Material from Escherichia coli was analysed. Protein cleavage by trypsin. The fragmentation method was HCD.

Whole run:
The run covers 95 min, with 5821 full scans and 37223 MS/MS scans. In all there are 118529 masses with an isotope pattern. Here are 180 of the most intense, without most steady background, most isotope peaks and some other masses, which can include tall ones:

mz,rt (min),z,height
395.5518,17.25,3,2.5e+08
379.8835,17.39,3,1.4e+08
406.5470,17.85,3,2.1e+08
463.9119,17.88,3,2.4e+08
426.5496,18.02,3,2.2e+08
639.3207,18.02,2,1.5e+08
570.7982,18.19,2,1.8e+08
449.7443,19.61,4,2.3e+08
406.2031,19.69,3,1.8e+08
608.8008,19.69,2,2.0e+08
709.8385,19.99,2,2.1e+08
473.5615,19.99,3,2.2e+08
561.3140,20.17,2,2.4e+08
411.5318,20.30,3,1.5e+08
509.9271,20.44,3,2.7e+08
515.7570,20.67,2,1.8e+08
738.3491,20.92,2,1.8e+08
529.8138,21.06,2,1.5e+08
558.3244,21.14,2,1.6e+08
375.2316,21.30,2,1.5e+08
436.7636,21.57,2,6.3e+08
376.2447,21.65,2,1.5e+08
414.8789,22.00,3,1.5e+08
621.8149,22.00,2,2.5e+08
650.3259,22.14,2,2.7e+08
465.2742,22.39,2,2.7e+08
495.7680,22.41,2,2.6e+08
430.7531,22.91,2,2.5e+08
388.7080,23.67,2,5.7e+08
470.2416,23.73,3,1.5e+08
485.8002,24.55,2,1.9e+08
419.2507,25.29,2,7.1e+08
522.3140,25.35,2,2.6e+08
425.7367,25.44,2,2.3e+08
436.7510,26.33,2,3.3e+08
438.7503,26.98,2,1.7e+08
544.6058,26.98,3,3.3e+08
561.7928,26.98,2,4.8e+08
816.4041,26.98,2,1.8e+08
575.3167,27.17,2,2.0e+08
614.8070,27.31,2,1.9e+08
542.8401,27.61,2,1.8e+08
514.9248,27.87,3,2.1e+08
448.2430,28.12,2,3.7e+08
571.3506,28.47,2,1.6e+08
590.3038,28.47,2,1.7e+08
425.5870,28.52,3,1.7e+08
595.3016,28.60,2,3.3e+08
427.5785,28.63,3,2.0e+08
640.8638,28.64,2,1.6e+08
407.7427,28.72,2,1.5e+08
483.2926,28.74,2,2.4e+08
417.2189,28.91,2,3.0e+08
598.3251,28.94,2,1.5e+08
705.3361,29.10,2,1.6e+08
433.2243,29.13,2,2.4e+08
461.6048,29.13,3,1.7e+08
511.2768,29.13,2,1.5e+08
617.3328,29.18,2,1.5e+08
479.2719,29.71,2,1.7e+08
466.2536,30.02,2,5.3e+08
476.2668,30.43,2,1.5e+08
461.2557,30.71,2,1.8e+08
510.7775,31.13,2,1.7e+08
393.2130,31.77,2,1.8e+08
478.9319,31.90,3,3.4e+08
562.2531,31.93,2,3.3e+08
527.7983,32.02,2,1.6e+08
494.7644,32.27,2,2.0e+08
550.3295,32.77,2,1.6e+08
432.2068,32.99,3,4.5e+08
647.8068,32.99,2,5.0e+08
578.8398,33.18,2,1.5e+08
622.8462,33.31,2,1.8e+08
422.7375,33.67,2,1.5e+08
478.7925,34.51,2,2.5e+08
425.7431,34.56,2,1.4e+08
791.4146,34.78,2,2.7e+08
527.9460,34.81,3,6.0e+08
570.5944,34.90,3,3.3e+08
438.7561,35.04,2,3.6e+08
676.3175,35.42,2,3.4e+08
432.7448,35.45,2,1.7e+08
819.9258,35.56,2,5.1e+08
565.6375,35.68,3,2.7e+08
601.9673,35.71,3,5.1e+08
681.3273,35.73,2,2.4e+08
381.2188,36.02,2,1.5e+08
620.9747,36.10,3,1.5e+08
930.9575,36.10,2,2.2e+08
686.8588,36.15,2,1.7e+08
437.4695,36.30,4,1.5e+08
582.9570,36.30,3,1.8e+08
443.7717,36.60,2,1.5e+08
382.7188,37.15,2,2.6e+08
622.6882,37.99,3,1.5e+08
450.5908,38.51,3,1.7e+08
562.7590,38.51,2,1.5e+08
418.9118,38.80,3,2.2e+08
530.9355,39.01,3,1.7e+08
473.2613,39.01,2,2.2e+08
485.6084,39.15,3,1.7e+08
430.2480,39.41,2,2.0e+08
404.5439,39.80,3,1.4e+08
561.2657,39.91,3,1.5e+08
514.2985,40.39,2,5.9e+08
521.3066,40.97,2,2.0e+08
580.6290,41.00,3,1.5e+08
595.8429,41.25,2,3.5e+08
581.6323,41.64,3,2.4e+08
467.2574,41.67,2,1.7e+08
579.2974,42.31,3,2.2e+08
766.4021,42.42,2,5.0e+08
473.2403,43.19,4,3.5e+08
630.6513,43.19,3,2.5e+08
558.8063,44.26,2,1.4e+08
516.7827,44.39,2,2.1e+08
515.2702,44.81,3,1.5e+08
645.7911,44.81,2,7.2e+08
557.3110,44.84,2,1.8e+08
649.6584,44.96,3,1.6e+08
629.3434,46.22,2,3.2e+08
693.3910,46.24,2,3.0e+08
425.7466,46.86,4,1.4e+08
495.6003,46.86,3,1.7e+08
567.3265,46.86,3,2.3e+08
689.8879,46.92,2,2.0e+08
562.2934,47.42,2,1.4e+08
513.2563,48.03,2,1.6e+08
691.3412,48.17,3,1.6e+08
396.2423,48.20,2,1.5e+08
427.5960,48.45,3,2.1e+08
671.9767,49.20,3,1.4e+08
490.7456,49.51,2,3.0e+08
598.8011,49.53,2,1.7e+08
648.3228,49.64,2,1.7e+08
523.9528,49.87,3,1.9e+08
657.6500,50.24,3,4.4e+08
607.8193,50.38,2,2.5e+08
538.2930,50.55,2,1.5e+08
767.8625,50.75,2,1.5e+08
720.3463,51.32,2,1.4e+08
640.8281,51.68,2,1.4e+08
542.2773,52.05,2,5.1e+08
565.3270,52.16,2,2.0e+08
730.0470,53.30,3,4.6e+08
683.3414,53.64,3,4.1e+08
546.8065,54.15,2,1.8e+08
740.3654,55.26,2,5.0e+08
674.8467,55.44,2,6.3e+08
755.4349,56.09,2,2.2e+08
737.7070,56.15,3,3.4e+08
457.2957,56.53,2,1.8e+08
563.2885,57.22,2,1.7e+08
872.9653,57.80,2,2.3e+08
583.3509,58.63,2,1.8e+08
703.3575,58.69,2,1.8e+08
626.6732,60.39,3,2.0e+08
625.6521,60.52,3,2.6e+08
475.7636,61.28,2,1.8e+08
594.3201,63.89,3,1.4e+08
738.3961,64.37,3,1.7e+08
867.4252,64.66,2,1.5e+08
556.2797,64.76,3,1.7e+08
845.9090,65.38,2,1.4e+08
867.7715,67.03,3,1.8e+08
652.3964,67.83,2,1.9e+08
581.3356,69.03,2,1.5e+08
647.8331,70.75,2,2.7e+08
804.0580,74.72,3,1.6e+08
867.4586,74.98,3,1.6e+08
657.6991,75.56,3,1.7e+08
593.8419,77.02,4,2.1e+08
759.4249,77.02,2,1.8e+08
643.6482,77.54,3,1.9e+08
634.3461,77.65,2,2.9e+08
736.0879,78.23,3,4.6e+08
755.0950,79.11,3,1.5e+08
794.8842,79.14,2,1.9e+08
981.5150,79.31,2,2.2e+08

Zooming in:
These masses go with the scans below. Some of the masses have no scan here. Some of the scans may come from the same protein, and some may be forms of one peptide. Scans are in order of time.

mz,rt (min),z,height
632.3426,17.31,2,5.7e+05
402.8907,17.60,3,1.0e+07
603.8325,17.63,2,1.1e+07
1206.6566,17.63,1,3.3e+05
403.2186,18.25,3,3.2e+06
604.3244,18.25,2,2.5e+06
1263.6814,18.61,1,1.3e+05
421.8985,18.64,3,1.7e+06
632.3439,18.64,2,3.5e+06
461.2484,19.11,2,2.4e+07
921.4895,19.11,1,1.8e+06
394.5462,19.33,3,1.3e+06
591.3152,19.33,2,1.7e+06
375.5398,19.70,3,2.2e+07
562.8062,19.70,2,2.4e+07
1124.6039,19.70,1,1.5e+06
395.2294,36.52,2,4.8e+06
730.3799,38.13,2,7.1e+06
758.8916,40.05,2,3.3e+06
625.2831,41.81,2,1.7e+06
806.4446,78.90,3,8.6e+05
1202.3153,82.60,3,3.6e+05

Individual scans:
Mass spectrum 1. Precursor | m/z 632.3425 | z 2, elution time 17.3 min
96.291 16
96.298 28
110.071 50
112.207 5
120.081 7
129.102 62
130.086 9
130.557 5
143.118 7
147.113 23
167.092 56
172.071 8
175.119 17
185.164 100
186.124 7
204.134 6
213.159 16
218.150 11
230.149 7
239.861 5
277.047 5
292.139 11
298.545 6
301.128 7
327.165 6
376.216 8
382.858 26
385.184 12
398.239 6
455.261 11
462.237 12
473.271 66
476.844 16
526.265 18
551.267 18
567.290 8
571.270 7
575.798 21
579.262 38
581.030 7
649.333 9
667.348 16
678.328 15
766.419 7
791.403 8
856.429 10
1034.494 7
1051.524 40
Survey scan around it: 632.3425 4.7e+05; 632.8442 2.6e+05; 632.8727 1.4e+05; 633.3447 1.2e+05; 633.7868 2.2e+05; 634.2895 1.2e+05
Potential peptides:
1) IVGNNVH[+57.0215]PGTAK [fairly confident, 90%]
Peaks accounted for: 110.071 immonium H; 129.102 y1-18; 130.086 y1-17; 147.113 y1; 172.071 internal GN; 185.164 a2; 213.159 b2; 218.150 y2; 292.139 internal H[+57.0215]P; 327.165 internal PGTA; 376.216 y4; 385.184 internal VGNN; 455.261 y5-18; 473.271 y5; 526.265 y10^2; 567.290 y11-17^2; 575.798 y11^2; 649.333 y6-18; 667.348 y6; 766.419 y7; 791.403 b7; 1034.494 y10-17; 1051.524 y10

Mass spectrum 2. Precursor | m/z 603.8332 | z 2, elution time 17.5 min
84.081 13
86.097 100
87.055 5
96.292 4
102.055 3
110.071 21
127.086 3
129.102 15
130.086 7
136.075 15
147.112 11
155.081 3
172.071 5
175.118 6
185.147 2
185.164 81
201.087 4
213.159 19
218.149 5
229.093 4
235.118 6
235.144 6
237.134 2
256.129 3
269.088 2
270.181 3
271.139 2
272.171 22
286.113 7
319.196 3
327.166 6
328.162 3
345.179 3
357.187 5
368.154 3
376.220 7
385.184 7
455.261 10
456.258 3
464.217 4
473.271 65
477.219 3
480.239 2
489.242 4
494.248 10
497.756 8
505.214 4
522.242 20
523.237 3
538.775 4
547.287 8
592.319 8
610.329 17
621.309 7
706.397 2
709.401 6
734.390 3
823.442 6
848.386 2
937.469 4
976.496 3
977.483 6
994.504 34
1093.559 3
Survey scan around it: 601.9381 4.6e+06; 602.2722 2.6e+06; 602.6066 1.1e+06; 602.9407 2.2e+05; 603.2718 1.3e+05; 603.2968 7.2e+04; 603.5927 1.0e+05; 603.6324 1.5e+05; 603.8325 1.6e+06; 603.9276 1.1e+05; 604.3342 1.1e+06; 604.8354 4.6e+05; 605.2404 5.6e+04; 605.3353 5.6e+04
Compared with scan 1, this peptide measures about 57.02 Da lighter. Recurring here: scan 1's b2, y1, y2, y4 and y5. Moved by the same mass, divided by the ion's charge: that scan's b7 to 734.390, y6 to 610.329, y7 to 709.401, y10 to 994.504, y10^2 to 497.756.
Potential peptides:
1) IVGNNVHPGTAK [confident, 99%]
Peaks accounted for: 84.081 immonium K-17; 86.097 immonium L/I; 87.055 immonium N; 110.071 immonium H; 127.086 internal PG-28; 129.102 y1-18; 130.086 y1-17; 147.112 y1; 155.081 internal PG; 172.071 internal GN; 185.164 a2; 213.159 b2; 218.149 y2; 229.093 internal NN; 235.118 internal HP; 237.134 internal VH; 256.129 internal PGT; 270.181 b3; 271.139 internal VGN; 286.113 internal GNN; 319.196 y3; 327.166 internal PGTA; 328.162 internal NNV; 376.220 y4; 385.184 internal VGNN; 455.261 y5-18; 473.271 y5; 489.242 y10-17^2; 497.756 y10^2; 538.775 y11-17^2; 547.287 y11^2; 592.319 y6-18; 610.329 y6; 706.397 a7; 709.401 y7; 734.390 b7; 823.442 y8; 976.496 y10-18; 977.483 y10-17; 994.504 y10; 1093.559 y11

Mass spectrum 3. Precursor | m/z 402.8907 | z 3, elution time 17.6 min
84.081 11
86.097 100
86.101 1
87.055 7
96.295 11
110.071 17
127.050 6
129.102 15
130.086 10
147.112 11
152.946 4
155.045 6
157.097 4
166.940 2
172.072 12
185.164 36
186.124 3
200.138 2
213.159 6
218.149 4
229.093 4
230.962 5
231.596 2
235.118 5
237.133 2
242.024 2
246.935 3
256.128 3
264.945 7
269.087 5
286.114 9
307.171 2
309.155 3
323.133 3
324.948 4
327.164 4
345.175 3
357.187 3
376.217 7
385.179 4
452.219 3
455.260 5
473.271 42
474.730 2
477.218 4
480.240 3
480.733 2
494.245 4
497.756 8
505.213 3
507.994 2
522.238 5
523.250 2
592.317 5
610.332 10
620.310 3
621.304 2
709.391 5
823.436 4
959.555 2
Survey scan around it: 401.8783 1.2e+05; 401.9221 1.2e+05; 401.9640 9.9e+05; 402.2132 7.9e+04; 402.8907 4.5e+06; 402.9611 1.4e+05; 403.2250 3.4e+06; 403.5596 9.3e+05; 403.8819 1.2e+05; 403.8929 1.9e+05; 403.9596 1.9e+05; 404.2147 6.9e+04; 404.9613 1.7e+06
Same neutral mass as scan 2, in a different charge state and at about the same time. Shared peaks include that scan's y1, y2, y4, y5, y6, y7, y8 and y10^2.
Potential peptides:
1) IVGNNVHPGTAK [confident, 99%]
Peaks accounted for: 84.081 immonium K-17; 86.097 immonium L/I; 87.055 immonium N; 110.071 immonium H; 129.102 y1-18; 130.086 y1-17; 147.112 y1; 157.097 internal VG; 172.072 internal GN; 185.164 a2; 200.138 y2-18; 213.159 b2; 218.149 y2; 229.093 internal NN; 235.118 internal HP; 237.133 internal VH; 256.128 internal PGT; 286.114 internal GNN; 327.164 internal PGTA; 376.217 y4; 385.179 internal VGNN; 455.260 y5-18; 473.271 y5; 497.756 y10^2; 592.317 y6-18; 610.332 y6; 709.391 y7; 823.436 y8

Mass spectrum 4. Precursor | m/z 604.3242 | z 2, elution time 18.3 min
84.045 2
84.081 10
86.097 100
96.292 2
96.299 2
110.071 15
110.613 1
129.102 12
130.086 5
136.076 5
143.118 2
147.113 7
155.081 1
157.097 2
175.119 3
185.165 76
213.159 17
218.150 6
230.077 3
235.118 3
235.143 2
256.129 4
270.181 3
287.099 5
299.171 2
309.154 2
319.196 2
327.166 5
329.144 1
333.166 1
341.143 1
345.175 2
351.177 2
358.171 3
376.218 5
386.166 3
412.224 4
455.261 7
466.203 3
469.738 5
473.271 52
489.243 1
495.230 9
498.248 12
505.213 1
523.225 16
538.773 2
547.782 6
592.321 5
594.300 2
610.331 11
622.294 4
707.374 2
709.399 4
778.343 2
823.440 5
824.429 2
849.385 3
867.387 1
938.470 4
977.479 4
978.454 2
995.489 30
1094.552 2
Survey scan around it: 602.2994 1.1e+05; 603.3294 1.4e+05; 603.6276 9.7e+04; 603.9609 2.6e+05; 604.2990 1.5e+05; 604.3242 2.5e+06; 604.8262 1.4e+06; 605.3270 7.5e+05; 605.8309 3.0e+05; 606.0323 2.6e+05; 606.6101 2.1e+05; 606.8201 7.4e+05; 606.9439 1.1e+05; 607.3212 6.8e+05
Relative to scan 2, the neutral mass is about 0.98 Da heavier. Recurring here: scan 2's y1, y2, y3, y4, y5, y6, y7 and y8. Moved by the same mass, divided by the ion's charge: that scan's y10 to 995.489, y10^2 to 498.248, y11 to 1094.552, y11^2 to 547.782.
Potential peptides:
1) IVGN[+0.9840]NVHPGTAK [fairly confident, 95%]
Peaks accounted for: 84.081 immonium K-17; 86.097 immonium L/I; 110.071 immonium H; 129.102 y1-18; 130.086 y1-17; 147.113 y1; 155.081 internal PG; 157.097 internal VG; 185.165 a2; 213.159 b2; 218.150 y2; 230.077 internal N[+0.9840]N; 235.118 internal HP; 256.129 internal PGT; 270.181 b3; 287.099 internal GN[+0.9840]N; 319.196 y3; 327.166 internal PGTA; 329.144 internal N[+0.9840]NV; 351.177 internal NVH; 376.218 y4; 386.166 internal VGN[+0.9840]N; 412.224 y8^2; 455.261 y5-18; 466.203 internal N[+0.9840]NVH; 469.738 y9^2; 473.271 y5; 489.243 y10-18^2; 498.248 y10^2; 538.773 y11-18^2; 547.782 y11^2; 592.321 y6-18; 610.331 y6; 709.399 y7; 823.440 y8; 938.470 y9; 977.479 y10-18; 978.454 y10-17; 995.489 y10; 1094.552 y11

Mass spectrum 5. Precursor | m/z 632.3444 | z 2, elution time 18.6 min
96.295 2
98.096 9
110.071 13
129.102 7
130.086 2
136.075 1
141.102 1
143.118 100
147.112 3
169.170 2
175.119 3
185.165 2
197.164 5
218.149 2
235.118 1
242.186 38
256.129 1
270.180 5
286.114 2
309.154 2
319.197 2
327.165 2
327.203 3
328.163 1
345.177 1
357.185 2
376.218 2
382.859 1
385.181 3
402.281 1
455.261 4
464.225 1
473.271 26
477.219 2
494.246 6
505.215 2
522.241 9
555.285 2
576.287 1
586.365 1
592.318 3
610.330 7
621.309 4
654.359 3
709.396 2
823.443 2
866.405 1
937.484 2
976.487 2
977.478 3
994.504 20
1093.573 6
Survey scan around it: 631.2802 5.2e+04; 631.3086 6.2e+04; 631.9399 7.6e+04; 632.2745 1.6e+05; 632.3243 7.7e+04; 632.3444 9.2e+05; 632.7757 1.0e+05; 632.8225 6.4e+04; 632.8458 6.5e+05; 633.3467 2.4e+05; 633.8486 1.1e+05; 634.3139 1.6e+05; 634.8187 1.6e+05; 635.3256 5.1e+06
The same precursor as scan 1. A modification may sit on another residue here, which would move the fragments between the two sites. The peaks in common include that scan's y1, y2, y4 and y5.
Potential peptides:
1) [+57.0215]-IVGNNVHPGTAK [fairly confident, 90%]
Peaks accounted for: 110.071 immonium H; 129.102 y1-18; 130.086 y1-17; 143.118 a1; 147.112 y1; 218.149 y2; 235.118 internal HP; 242.186 a2; 256.129 internal PGT; 270.180 b2; 286.114 internal GNN; 319.197 y3; 327.165 internal PGTA; 327.203 b3; 328.163 internal NNV; 376.218 y4; 385.181 internal VGNN; 455.261 y5-18; 473.271 y5; 555.285 b5; 592.318 y6-18; 610.330 y6; 654.359 b6; 709.396 y7; 823.443 y8; 937.484 y9; 976.487 y10-18; 977.478 y10-17; 994.504 y10; 1093.573 y11

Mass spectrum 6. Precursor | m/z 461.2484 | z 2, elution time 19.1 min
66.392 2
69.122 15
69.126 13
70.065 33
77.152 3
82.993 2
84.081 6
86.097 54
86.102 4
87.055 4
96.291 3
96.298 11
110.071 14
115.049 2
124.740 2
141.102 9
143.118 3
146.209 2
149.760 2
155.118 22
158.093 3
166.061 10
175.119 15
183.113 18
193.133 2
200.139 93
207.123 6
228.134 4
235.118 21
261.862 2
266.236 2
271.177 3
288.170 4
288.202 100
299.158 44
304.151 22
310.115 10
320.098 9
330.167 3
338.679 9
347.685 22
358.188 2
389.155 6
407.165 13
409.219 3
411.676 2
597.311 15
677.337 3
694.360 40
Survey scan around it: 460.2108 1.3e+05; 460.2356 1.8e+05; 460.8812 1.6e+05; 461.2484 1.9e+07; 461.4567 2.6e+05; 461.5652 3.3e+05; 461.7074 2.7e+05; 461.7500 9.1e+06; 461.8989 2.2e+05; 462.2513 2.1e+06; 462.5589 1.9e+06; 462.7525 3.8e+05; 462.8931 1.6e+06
Potential peptides:
1) NIPHGDIR [fairly confident, 95%]
Peaks accounted for: 70.065 immonium P; 86.097 immonium L/I; 87.055 a1; 110.071 immonium H; 158.093 y1-17; 175.119 y1; 200.139 a2; 207.123 internal PH-28; 228.134 b2; 235.118 internal PH; 271.177 y2-17; 288.202 y2; 299.158 y5^2; 310.115 internal HGD; 338.679 y6-18^2; 347.685 y6^2; 407.165 internal PHGD; 597.311 y5; 677.337 y6-17; 694.360 y6

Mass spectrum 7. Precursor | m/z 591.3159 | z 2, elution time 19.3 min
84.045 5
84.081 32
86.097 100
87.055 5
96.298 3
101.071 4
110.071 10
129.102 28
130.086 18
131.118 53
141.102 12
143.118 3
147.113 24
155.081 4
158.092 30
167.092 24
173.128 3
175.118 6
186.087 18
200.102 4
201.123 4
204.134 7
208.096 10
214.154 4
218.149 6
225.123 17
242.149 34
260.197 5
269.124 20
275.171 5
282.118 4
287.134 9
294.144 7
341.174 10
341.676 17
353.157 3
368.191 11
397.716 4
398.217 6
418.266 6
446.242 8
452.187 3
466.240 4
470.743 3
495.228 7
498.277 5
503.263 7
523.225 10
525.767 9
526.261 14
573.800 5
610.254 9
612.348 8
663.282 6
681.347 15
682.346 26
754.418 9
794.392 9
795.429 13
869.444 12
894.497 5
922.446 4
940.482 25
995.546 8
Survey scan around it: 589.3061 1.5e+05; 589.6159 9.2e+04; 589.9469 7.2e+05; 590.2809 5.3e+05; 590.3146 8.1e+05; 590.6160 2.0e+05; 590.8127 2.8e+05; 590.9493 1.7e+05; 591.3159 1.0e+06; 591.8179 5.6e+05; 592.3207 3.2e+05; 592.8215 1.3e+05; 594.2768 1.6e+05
Potential peptides:
1) LQADAAH[+57.0215]SALK [leaning, 75%]
Peaks accounted for: 84.045 immonium Q-17; 84.081 immonium K-17; 86.097 immonium L/I; 101.071 immonium Q; 110.071 immonium H; 129.102 y1-18; 130.086 y1-17; 147.113 y1; 214.154 a2; 225.123 b2-17; 242.149 b2; 260.197 y2; 353.157 internal AH[+57.0215]S; 418.266 y4; 452.187 internal DAAH[+57.0215]; 466.240 internal H[+57.0215]SAL; 470.743 y9^2; 525.767 y10-18^2; 526.261 y10-17^2; 612.348 y5; 754.418 y7; 869.444 y8; 940.482 y9

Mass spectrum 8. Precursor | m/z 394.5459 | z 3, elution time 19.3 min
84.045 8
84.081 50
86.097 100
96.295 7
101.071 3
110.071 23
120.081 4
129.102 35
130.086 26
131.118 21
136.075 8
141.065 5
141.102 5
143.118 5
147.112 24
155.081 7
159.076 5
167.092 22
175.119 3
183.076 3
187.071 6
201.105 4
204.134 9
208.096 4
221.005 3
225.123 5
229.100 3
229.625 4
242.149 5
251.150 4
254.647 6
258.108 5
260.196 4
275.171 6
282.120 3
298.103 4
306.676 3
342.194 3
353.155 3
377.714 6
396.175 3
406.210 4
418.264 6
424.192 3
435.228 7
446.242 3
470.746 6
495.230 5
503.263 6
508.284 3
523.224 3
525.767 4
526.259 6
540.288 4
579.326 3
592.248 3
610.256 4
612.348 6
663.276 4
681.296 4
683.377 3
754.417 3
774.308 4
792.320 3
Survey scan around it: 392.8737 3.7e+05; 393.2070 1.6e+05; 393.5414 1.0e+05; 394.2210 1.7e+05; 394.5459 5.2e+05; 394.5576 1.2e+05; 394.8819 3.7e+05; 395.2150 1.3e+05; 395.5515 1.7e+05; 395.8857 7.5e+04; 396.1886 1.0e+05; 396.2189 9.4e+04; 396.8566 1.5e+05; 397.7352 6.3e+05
Potential peptides:
1) LQADAAH[+57.0215]SALK [fairly confident, 90%]
Peaks accounted for: 84.045 immonium Q-17; 84.081 immonium K-17; 86.097 immonium L/I; 101.071 immonium Q; 110.071 immonium H; 129.102 y1-18; 130.086 y1-17; 141.065 internal SA-18; 147.112 y1; 159.076 internal SA; 187.071 internal AD; 225.123 b2-17; 242.149 b2; 258.108 internal ADA; 260.196 y2; 282.120 internal H[+57.0215]S; 306.676 y5^2; 342.194 y6^2; 353.155 internal AH[+57.0215]S; 377.714 y7^2; 418.264 y4; 424.192 internal AAH[+57.0215]S; 435.228 y8^2; 470.746 y9^2; 525.767 y10-18^2; 526.259 y10-17^2; 612.348 y5; 683.377 y6; 754.417 y7

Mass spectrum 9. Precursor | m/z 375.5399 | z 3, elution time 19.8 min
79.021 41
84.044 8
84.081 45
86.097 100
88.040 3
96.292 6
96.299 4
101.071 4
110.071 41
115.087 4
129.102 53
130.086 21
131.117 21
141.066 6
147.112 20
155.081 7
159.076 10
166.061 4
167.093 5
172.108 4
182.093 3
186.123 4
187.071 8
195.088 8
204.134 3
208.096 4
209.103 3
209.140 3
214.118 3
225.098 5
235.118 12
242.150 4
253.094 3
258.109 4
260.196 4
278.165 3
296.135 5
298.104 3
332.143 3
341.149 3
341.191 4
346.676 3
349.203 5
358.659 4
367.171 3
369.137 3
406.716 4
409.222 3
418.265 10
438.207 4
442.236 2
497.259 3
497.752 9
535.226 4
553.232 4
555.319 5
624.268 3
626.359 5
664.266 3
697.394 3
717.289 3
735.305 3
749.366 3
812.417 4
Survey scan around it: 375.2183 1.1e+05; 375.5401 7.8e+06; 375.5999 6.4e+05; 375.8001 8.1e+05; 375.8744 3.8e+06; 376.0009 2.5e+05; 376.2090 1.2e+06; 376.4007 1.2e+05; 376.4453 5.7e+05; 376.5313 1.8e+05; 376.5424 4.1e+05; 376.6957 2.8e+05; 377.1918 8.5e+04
Against scan 8, this peptide measures about 57.02 Da lighter. Shared peaks include that scan's b2, y1, y2 and y4. Shifted by that mass, divided by the ion's charge: scan 8's y5 to 555.319, y5^2 to 278.165, y6 to 626.359, y7 to 697.394, y7^2 to 349.203.
Potential peptides:
1) LQADAAHSALK [confident, 99%]
Peaks accounted for: 84.044 immonium Q-17; 84.081 immonium K-17; 86.097 immonium L/I; 88.040 immonium D; 101.071 immonium Q; 110.071 immonium H; 129.102 y1-18; 130.086 y1-17; 141.066 internal SA-18; 147.112 y1; 159.076 internal SA; 187.071 internal AD; 209.103 internal AH; 225.098 internal HS; 242.150 b2; 258.109 internal ADA; 260.196 y2; 278.165 y5^2; 296.135 internal AHS; 349.203 y7^2; 367.171 internal AAHS; 406.716 y8^2; 418.265 y4; 442.236 y9^2; 497.259 y10-18^2; 497.752 y10-17^2; 555.319 y5; 626.359 y6; 697.394 y7; 812.417 y8

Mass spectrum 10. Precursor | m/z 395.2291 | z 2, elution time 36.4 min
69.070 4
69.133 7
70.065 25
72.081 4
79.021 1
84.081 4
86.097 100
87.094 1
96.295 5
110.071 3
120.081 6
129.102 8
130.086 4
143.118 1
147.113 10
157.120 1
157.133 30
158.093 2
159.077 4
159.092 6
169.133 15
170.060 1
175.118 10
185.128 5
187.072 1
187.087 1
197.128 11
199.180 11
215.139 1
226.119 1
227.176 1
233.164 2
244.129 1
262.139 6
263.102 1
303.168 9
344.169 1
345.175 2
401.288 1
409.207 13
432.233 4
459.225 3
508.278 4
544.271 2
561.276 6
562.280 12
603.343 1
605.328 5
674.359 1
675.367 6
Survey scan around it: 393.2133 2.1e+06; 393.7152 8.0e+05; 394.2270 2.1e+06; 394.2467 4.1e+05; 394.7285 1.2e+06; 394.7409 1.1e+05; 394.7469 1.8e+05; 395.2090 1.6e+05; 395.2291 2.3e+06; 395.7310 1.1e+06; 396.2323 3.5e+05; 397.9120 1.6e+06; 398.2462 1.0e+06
Potential peptides:
1) ALPVFDK [confident, 99%]
Peaks accounted for: 70.065 immonium P; 72.081 immonium V; 84.081 immonium K-17; 86.097 immonium L/I; 120.081 immonium F; 129.102 y1-18; 130.086 y1-17; 147.113 y1; 157.133 a2; 169.133 internal PV-28; 185.128 b2; 197.128 internal PV; 244.129 y2-18; 262.139 y2; 263.102 internal FD; 303.168 y5^2; 409.207 y3; 459.225 internal PVFD; 508.278 y4; 605.328 y5

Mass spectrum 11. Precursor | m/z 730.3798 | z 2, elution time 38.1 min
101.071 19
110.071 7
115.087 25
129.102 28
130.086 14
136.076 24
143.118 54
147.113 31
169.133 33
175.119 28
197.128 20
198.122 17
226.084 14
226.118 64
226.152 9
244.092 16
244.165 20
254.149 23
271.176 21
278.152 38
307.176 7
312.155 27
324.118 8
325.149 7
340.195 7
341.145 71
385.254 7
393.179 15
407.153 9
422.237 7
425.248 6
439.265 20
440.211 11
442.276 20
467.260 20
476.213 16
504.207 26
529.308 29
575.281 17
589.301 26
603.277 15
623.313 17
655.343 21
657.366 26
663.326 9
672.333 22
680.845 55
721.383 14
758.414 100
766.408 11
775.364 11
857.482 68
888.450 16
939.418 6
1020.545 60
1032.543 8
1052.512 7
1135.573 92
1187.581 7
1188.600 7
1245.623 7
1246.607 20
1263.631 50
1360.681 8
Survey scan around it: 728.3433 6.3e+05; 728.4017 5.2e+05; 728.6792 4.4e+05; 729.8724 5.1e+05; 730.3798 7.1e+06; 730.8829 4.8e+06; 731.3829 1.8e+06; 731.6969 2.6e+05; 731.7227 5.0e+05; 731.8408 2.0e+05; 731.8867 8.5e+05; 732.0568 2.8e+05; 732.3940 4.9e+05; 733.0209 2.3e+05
Potential peptides:
1) VPQDYVTQSGPLR [confident, 99%]
Peaks accounted for: 101.071 immonium Q; 136.076 immonium Y; 169.133 a2; 175.119 y1; 197.128 b2; 198.122 internal PQ-28; 226.118 internal PQ; 244.092 internal QD; 271.176 y2-17; 307.176 b3-18; 341.145 internal PQD; 385.254 y3; 407.153 internal QDY; 425.248 y4-17; 440.211 b4; 442.276 y4; 504.207 internal PQDY; 529.308 y5; 575.281 a5; 603.277 b5; 623.313 y11-18^2; 657.366 y6; 672.333 y12-17^2; 680.845 y12^2; 758.414 y7; 857.482 y8; 1020.545 y9; 1135.573 y10; 1245.623 y11-18; 1246.607 y11-17; 1263.631 y11; 1360.681 y12

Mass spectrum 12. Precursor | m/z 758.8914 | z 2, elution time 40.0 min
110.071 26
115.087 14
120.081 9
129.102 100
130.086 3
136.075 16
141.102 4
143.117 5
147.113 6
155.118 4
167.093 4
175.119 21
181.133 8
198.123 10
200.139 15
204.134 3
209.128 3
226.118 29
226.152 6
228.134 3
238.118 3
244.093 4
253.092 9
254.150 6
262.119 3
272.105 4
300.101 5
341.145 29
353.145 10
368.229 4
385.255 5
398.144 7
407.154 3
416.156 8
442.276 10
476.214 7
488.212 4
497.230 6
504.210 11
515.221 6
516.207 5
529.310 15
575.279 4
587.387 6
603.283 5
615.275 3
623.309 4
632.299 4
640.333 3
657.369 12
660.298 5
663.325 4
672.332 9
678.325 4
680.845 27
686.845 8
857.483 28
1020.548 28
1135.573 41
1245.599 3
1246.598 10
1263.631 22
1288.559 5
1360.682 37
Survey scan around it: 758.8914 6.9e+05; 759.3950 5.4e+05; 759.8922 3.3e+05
Compared with scan 11, this peptide measures about 57.02 Da heavier. Recurring here: that scan's y5, y6, y8, y9, y10, y11, y12 and y12^2. Shifted by that mass: scan 11's b2 to 254.150, b4 to 497.230, b5 to 660.298.
Potential peptides:
1) [+57.0215]-VPQDYVTQSGPLR [fairly confident, 85%]
Peaks accounted for: 129.102 a1; 136.075 immonium Y; 175.119 y1; 198.123 internal PQ-28; 226.118 internal PQ; 226.152 a2; 244.093 internal QD; 254.150 b2; 341.145 internal PQD; 368.229 y3-17; 385.255 y3; 407.154 internal QDY; 442.276 y4; 497.230 b4; 504.210 internal PQDY; 529.310 y5; 623.309 y11-18^2; 632.299 a5; 657.369 y6; 660.298 b5; 672.332 y12-17^2; 680.845 y12^2; 857.483 y8; 1020.548 y9; 1135.573 y10; 1246.598 y11-17; 1263.631 y11; 1360.682 y12

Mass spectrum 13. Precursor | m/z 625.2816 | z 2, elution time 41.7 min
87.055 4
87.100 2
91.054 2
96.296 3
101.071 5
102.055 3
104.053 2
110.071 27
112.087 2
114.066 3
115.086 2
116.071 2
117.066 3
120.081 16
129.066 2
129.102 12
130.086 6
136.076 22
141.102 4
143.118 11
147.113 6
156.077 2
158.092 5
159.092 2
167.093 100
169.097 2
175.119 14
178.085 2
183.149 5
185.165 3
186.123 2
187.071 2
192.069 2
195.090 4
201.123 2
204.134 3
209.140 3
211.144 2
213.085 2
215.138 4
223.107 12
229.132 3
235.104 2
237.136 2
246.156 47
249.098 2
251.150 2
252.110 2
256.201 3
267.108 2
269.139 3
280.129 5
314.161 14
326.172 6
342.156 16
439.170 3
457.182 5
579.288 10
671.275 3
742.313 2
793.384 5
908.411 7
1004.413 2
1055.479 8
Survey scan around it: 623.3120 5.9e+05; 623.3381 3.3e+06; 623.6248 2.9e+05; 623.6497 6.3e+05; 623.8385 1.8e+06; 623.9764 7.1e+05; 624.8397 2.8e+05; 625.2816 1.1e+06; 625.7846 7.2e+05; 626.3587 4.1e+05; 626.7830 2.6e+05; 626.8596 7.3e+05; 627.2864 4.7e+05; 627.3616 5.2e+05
Potential peptides:
1) H[+57.0215]FDVDAFDAR [tentative, 45%]
2) [+57.0215]-HFDVDAFDAR [tentative, 45%]
Fragments explained for the leading candidate: 110.071 immonium H; 112.087 immonium R-17; 120.081 immonium F; 158.092 y1-17; 167.093 a1; 175.119 y1; 187.071 internal DA; 229.132 y2-17; 246.156 y2; 314.161 a2; 342.156 b2; 439.170 b3-18; 457.182 b3; 579.288 y5; 671.275 b5; 742.313 b6; 793.384 y7; 908.411 y8; 1004.413 b8; 1055.479 y9

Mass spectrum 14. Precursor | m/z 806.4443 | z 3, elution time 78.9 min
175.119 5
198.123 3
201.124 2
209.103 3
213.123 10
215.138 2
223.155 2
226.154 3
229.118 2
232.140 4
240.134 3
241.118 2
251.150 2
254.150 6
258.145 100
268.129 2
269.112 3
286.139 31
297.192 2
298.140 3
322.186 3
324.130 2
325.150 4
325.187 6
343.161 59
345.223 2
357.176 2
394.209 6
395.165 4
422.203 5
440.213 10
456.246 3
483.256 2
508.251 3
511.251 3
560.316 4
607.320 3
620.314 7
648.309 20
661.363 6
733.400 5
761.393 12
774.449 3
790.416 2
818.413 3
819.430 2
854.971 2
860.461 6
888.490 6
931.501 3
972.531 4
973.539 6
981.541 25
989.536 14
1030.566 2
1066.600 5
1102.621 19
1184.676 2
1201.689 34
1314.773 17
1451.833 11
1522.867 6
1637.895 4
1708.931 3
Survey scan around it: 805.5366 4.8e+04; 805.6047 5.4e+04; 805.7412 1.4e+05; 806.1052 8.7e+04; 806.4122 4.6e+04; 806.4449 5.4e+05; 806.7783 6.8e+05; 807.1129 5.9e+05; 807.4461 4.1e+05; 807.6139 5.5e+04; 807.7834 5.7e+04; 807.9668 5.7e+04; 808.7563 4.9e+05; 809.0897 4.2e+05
Potential peptides:
1) [+57.0215]-DIGLPGVADAHIVLTNLTSQIGR [leaning, 65%]
2) D[+57.0215]IGLPGVADAHIVLTNLTSQIGR [doubtful, 5%]
Fragments explained for the leading candidate: 175.119 y1; 209.103 internal AH; 215.138 internal LT; 223.155 internal HI-28; 232.140 y2; 251.150 internal HI; 254.150 internal PGV; 258.145 a2; 268.129 b2-18; 286.139 b2; 322.186 internal AHI; 324.130 internal DAH; 325.150 b3-18; 325.187 internal GLPG; 343.161 b3; 345.223 y3; 357.176 internal VADA; 395.165 internal ADAH; 440.213 internal PGVAD; 456.246 b4; 511.251 internal PGVADA; 560.316 y5; 661.363 y6; 774.449 y7; 854.971 y16^2; 888.490 y8; 972.531 y19-18^2; 981.541 y19^2; 989.536 y9; 1066.600 y21^2; 1102.621 y10; 1201.689 y11; 1314.773 y12; 1451.833 y13; 1522.867 y14; 1637.895 y15; 1708.931 y16

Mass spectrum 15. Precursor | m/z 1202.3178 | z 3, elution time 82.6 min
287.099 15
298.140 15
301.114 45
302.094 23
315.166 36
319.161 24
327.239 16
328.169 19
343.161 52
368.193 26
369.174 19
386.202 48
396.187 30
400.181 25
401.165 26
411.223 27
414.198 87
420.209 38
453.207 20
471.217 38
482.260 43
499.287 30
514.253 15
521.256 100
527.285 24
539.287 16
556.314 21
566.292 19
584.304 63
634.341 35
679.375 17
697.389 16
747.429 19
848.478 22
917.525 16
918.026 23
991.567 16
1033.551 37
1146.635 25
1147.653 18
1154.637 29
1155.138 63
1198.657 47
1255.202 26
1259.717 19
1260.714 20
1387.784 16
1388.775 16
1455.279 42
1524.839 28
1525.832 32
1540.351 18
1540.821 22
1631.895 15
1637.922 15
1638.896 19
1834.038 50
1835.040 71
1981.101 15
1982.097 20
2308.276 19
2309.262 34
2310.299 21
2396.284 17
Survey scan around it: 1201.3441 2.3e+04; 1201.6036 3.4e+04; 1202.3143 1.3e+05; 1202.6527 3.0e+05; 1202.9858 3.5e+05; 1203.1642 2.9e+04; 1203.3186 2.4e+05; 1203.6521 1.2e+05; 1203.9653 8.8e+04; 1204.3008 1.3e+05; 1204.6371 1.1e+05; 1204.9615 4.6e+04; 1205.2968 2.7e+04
Potential peptides:
1) GGDIALGIGDEVLSPVMFPVLHQLLGQTLITTDGK [confident, 99%]
Peaks accounted for: 315.166 a4; 319.161 y3; 328.169 internal PVM; 343.161 b4; 386.202 a5; 396.187 b5-18; 401.165 internal GDEV; 414.198 b5; 420.209 y4; 499.287 a6; 521.256 y5; 527.285 b6; 566.292 b7-18; 584.304 b7; 634.341 y6; 679.375 b8-18; 697.389 b8; 747.429 y7; 848.478 y8; 917.525 y17^2; 918.026 y17^2 13C; 1033.551 y10; 1146.635 y11; 1154.637 y21^2; 1155.138 y21^2 13C; 1259.717 y12; 1260.714 y12 13C; 1387.784 y13; 1524.839 y14; 1525.832 y14 13C; 1631.895 y31^2; 1637.922 y15; 1834.038 y17; 1835.040 y17 13C; 1981.101 y18; 1982.097 y18 13C; 2308.276 y21; 2309.262 y21 13C

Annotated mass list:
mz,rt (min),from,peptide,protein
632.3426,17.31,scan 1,IVGNNVH[+57.0215]PGTAK,pepT
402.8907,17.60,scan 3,IVGNNVHPGTAK,pepT
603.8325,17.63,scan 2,IVGNNVHPGTAK,pepT
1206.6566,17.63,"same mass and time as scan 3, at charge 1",IVGNNVHPGTAK,pepT
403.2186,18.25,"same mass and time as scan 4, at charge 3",IVGN[+0.9840]NVHPGTAK,pepT
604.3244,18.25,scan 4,IVGN[+0.9840]NVHPGTAK,pepT
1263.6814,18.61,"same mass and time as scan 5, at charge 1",[+57.0215]-IVGNNVHPGTAK,pepT
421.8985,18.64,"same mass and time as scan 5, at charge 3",[+57.0215]-IVGNNVHPGTAK,pepT
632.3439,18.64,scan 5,[+57.0215]-IVGNNVHPGTAK,pepT
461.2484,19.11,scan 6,NIPHGDIR,pepT
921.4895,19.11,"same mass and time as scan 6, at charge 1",NIPHGDIR,pepT
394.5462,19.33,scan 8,LQADAAH[+57.0215]SALK,yiaF
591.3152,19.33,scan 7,LQADAAH[+57.0215]SALK (uncertain),"yiaF, if the peptide is right"
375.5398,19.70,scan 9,LQADAAHSALK,yiaF
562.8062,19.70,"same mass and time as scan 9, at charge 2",LQADAAHSALK,yiaF
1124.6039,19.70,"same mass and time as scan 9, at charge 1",LQADAAHSALK,yiaF
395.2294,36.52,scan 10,ALPVFDK,yceB
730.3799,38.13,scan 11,VPQDYVTQSGPLR,yiaF
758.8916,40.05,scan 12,[+57.0215]-VPQDYVTQSGPLR,yiaF
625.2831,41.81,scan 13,H[+57.0215]FDVDAFDAR (site uncertain),pepT
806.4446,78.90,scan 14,[+57.0215]-DIGLPGVADAHIVLTNLTSQIGR (uncertain),"yceB, if the peptide is right"
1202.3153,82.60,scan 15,GGDIALGIGDEVLSPVMFPVLHQLLGQTLITTDGK,pepT

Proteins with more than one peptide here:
- Scans 1, 2, 3, 4, 5, 6, 13 and 15: 4 peptides of Peptidase T (pepT, P65804). These scans cover residues 100-134, 159-166, 181-190 and 217-228 of its 408 residues.
- Scans 8, 9, 11 and 12: 2 peptides of Uncharacterized protein YiaF (yiaF, P0ADK2). These scans cover residues 100-112 and 130-140 of its 236 residues. Scan 7 may belong here too.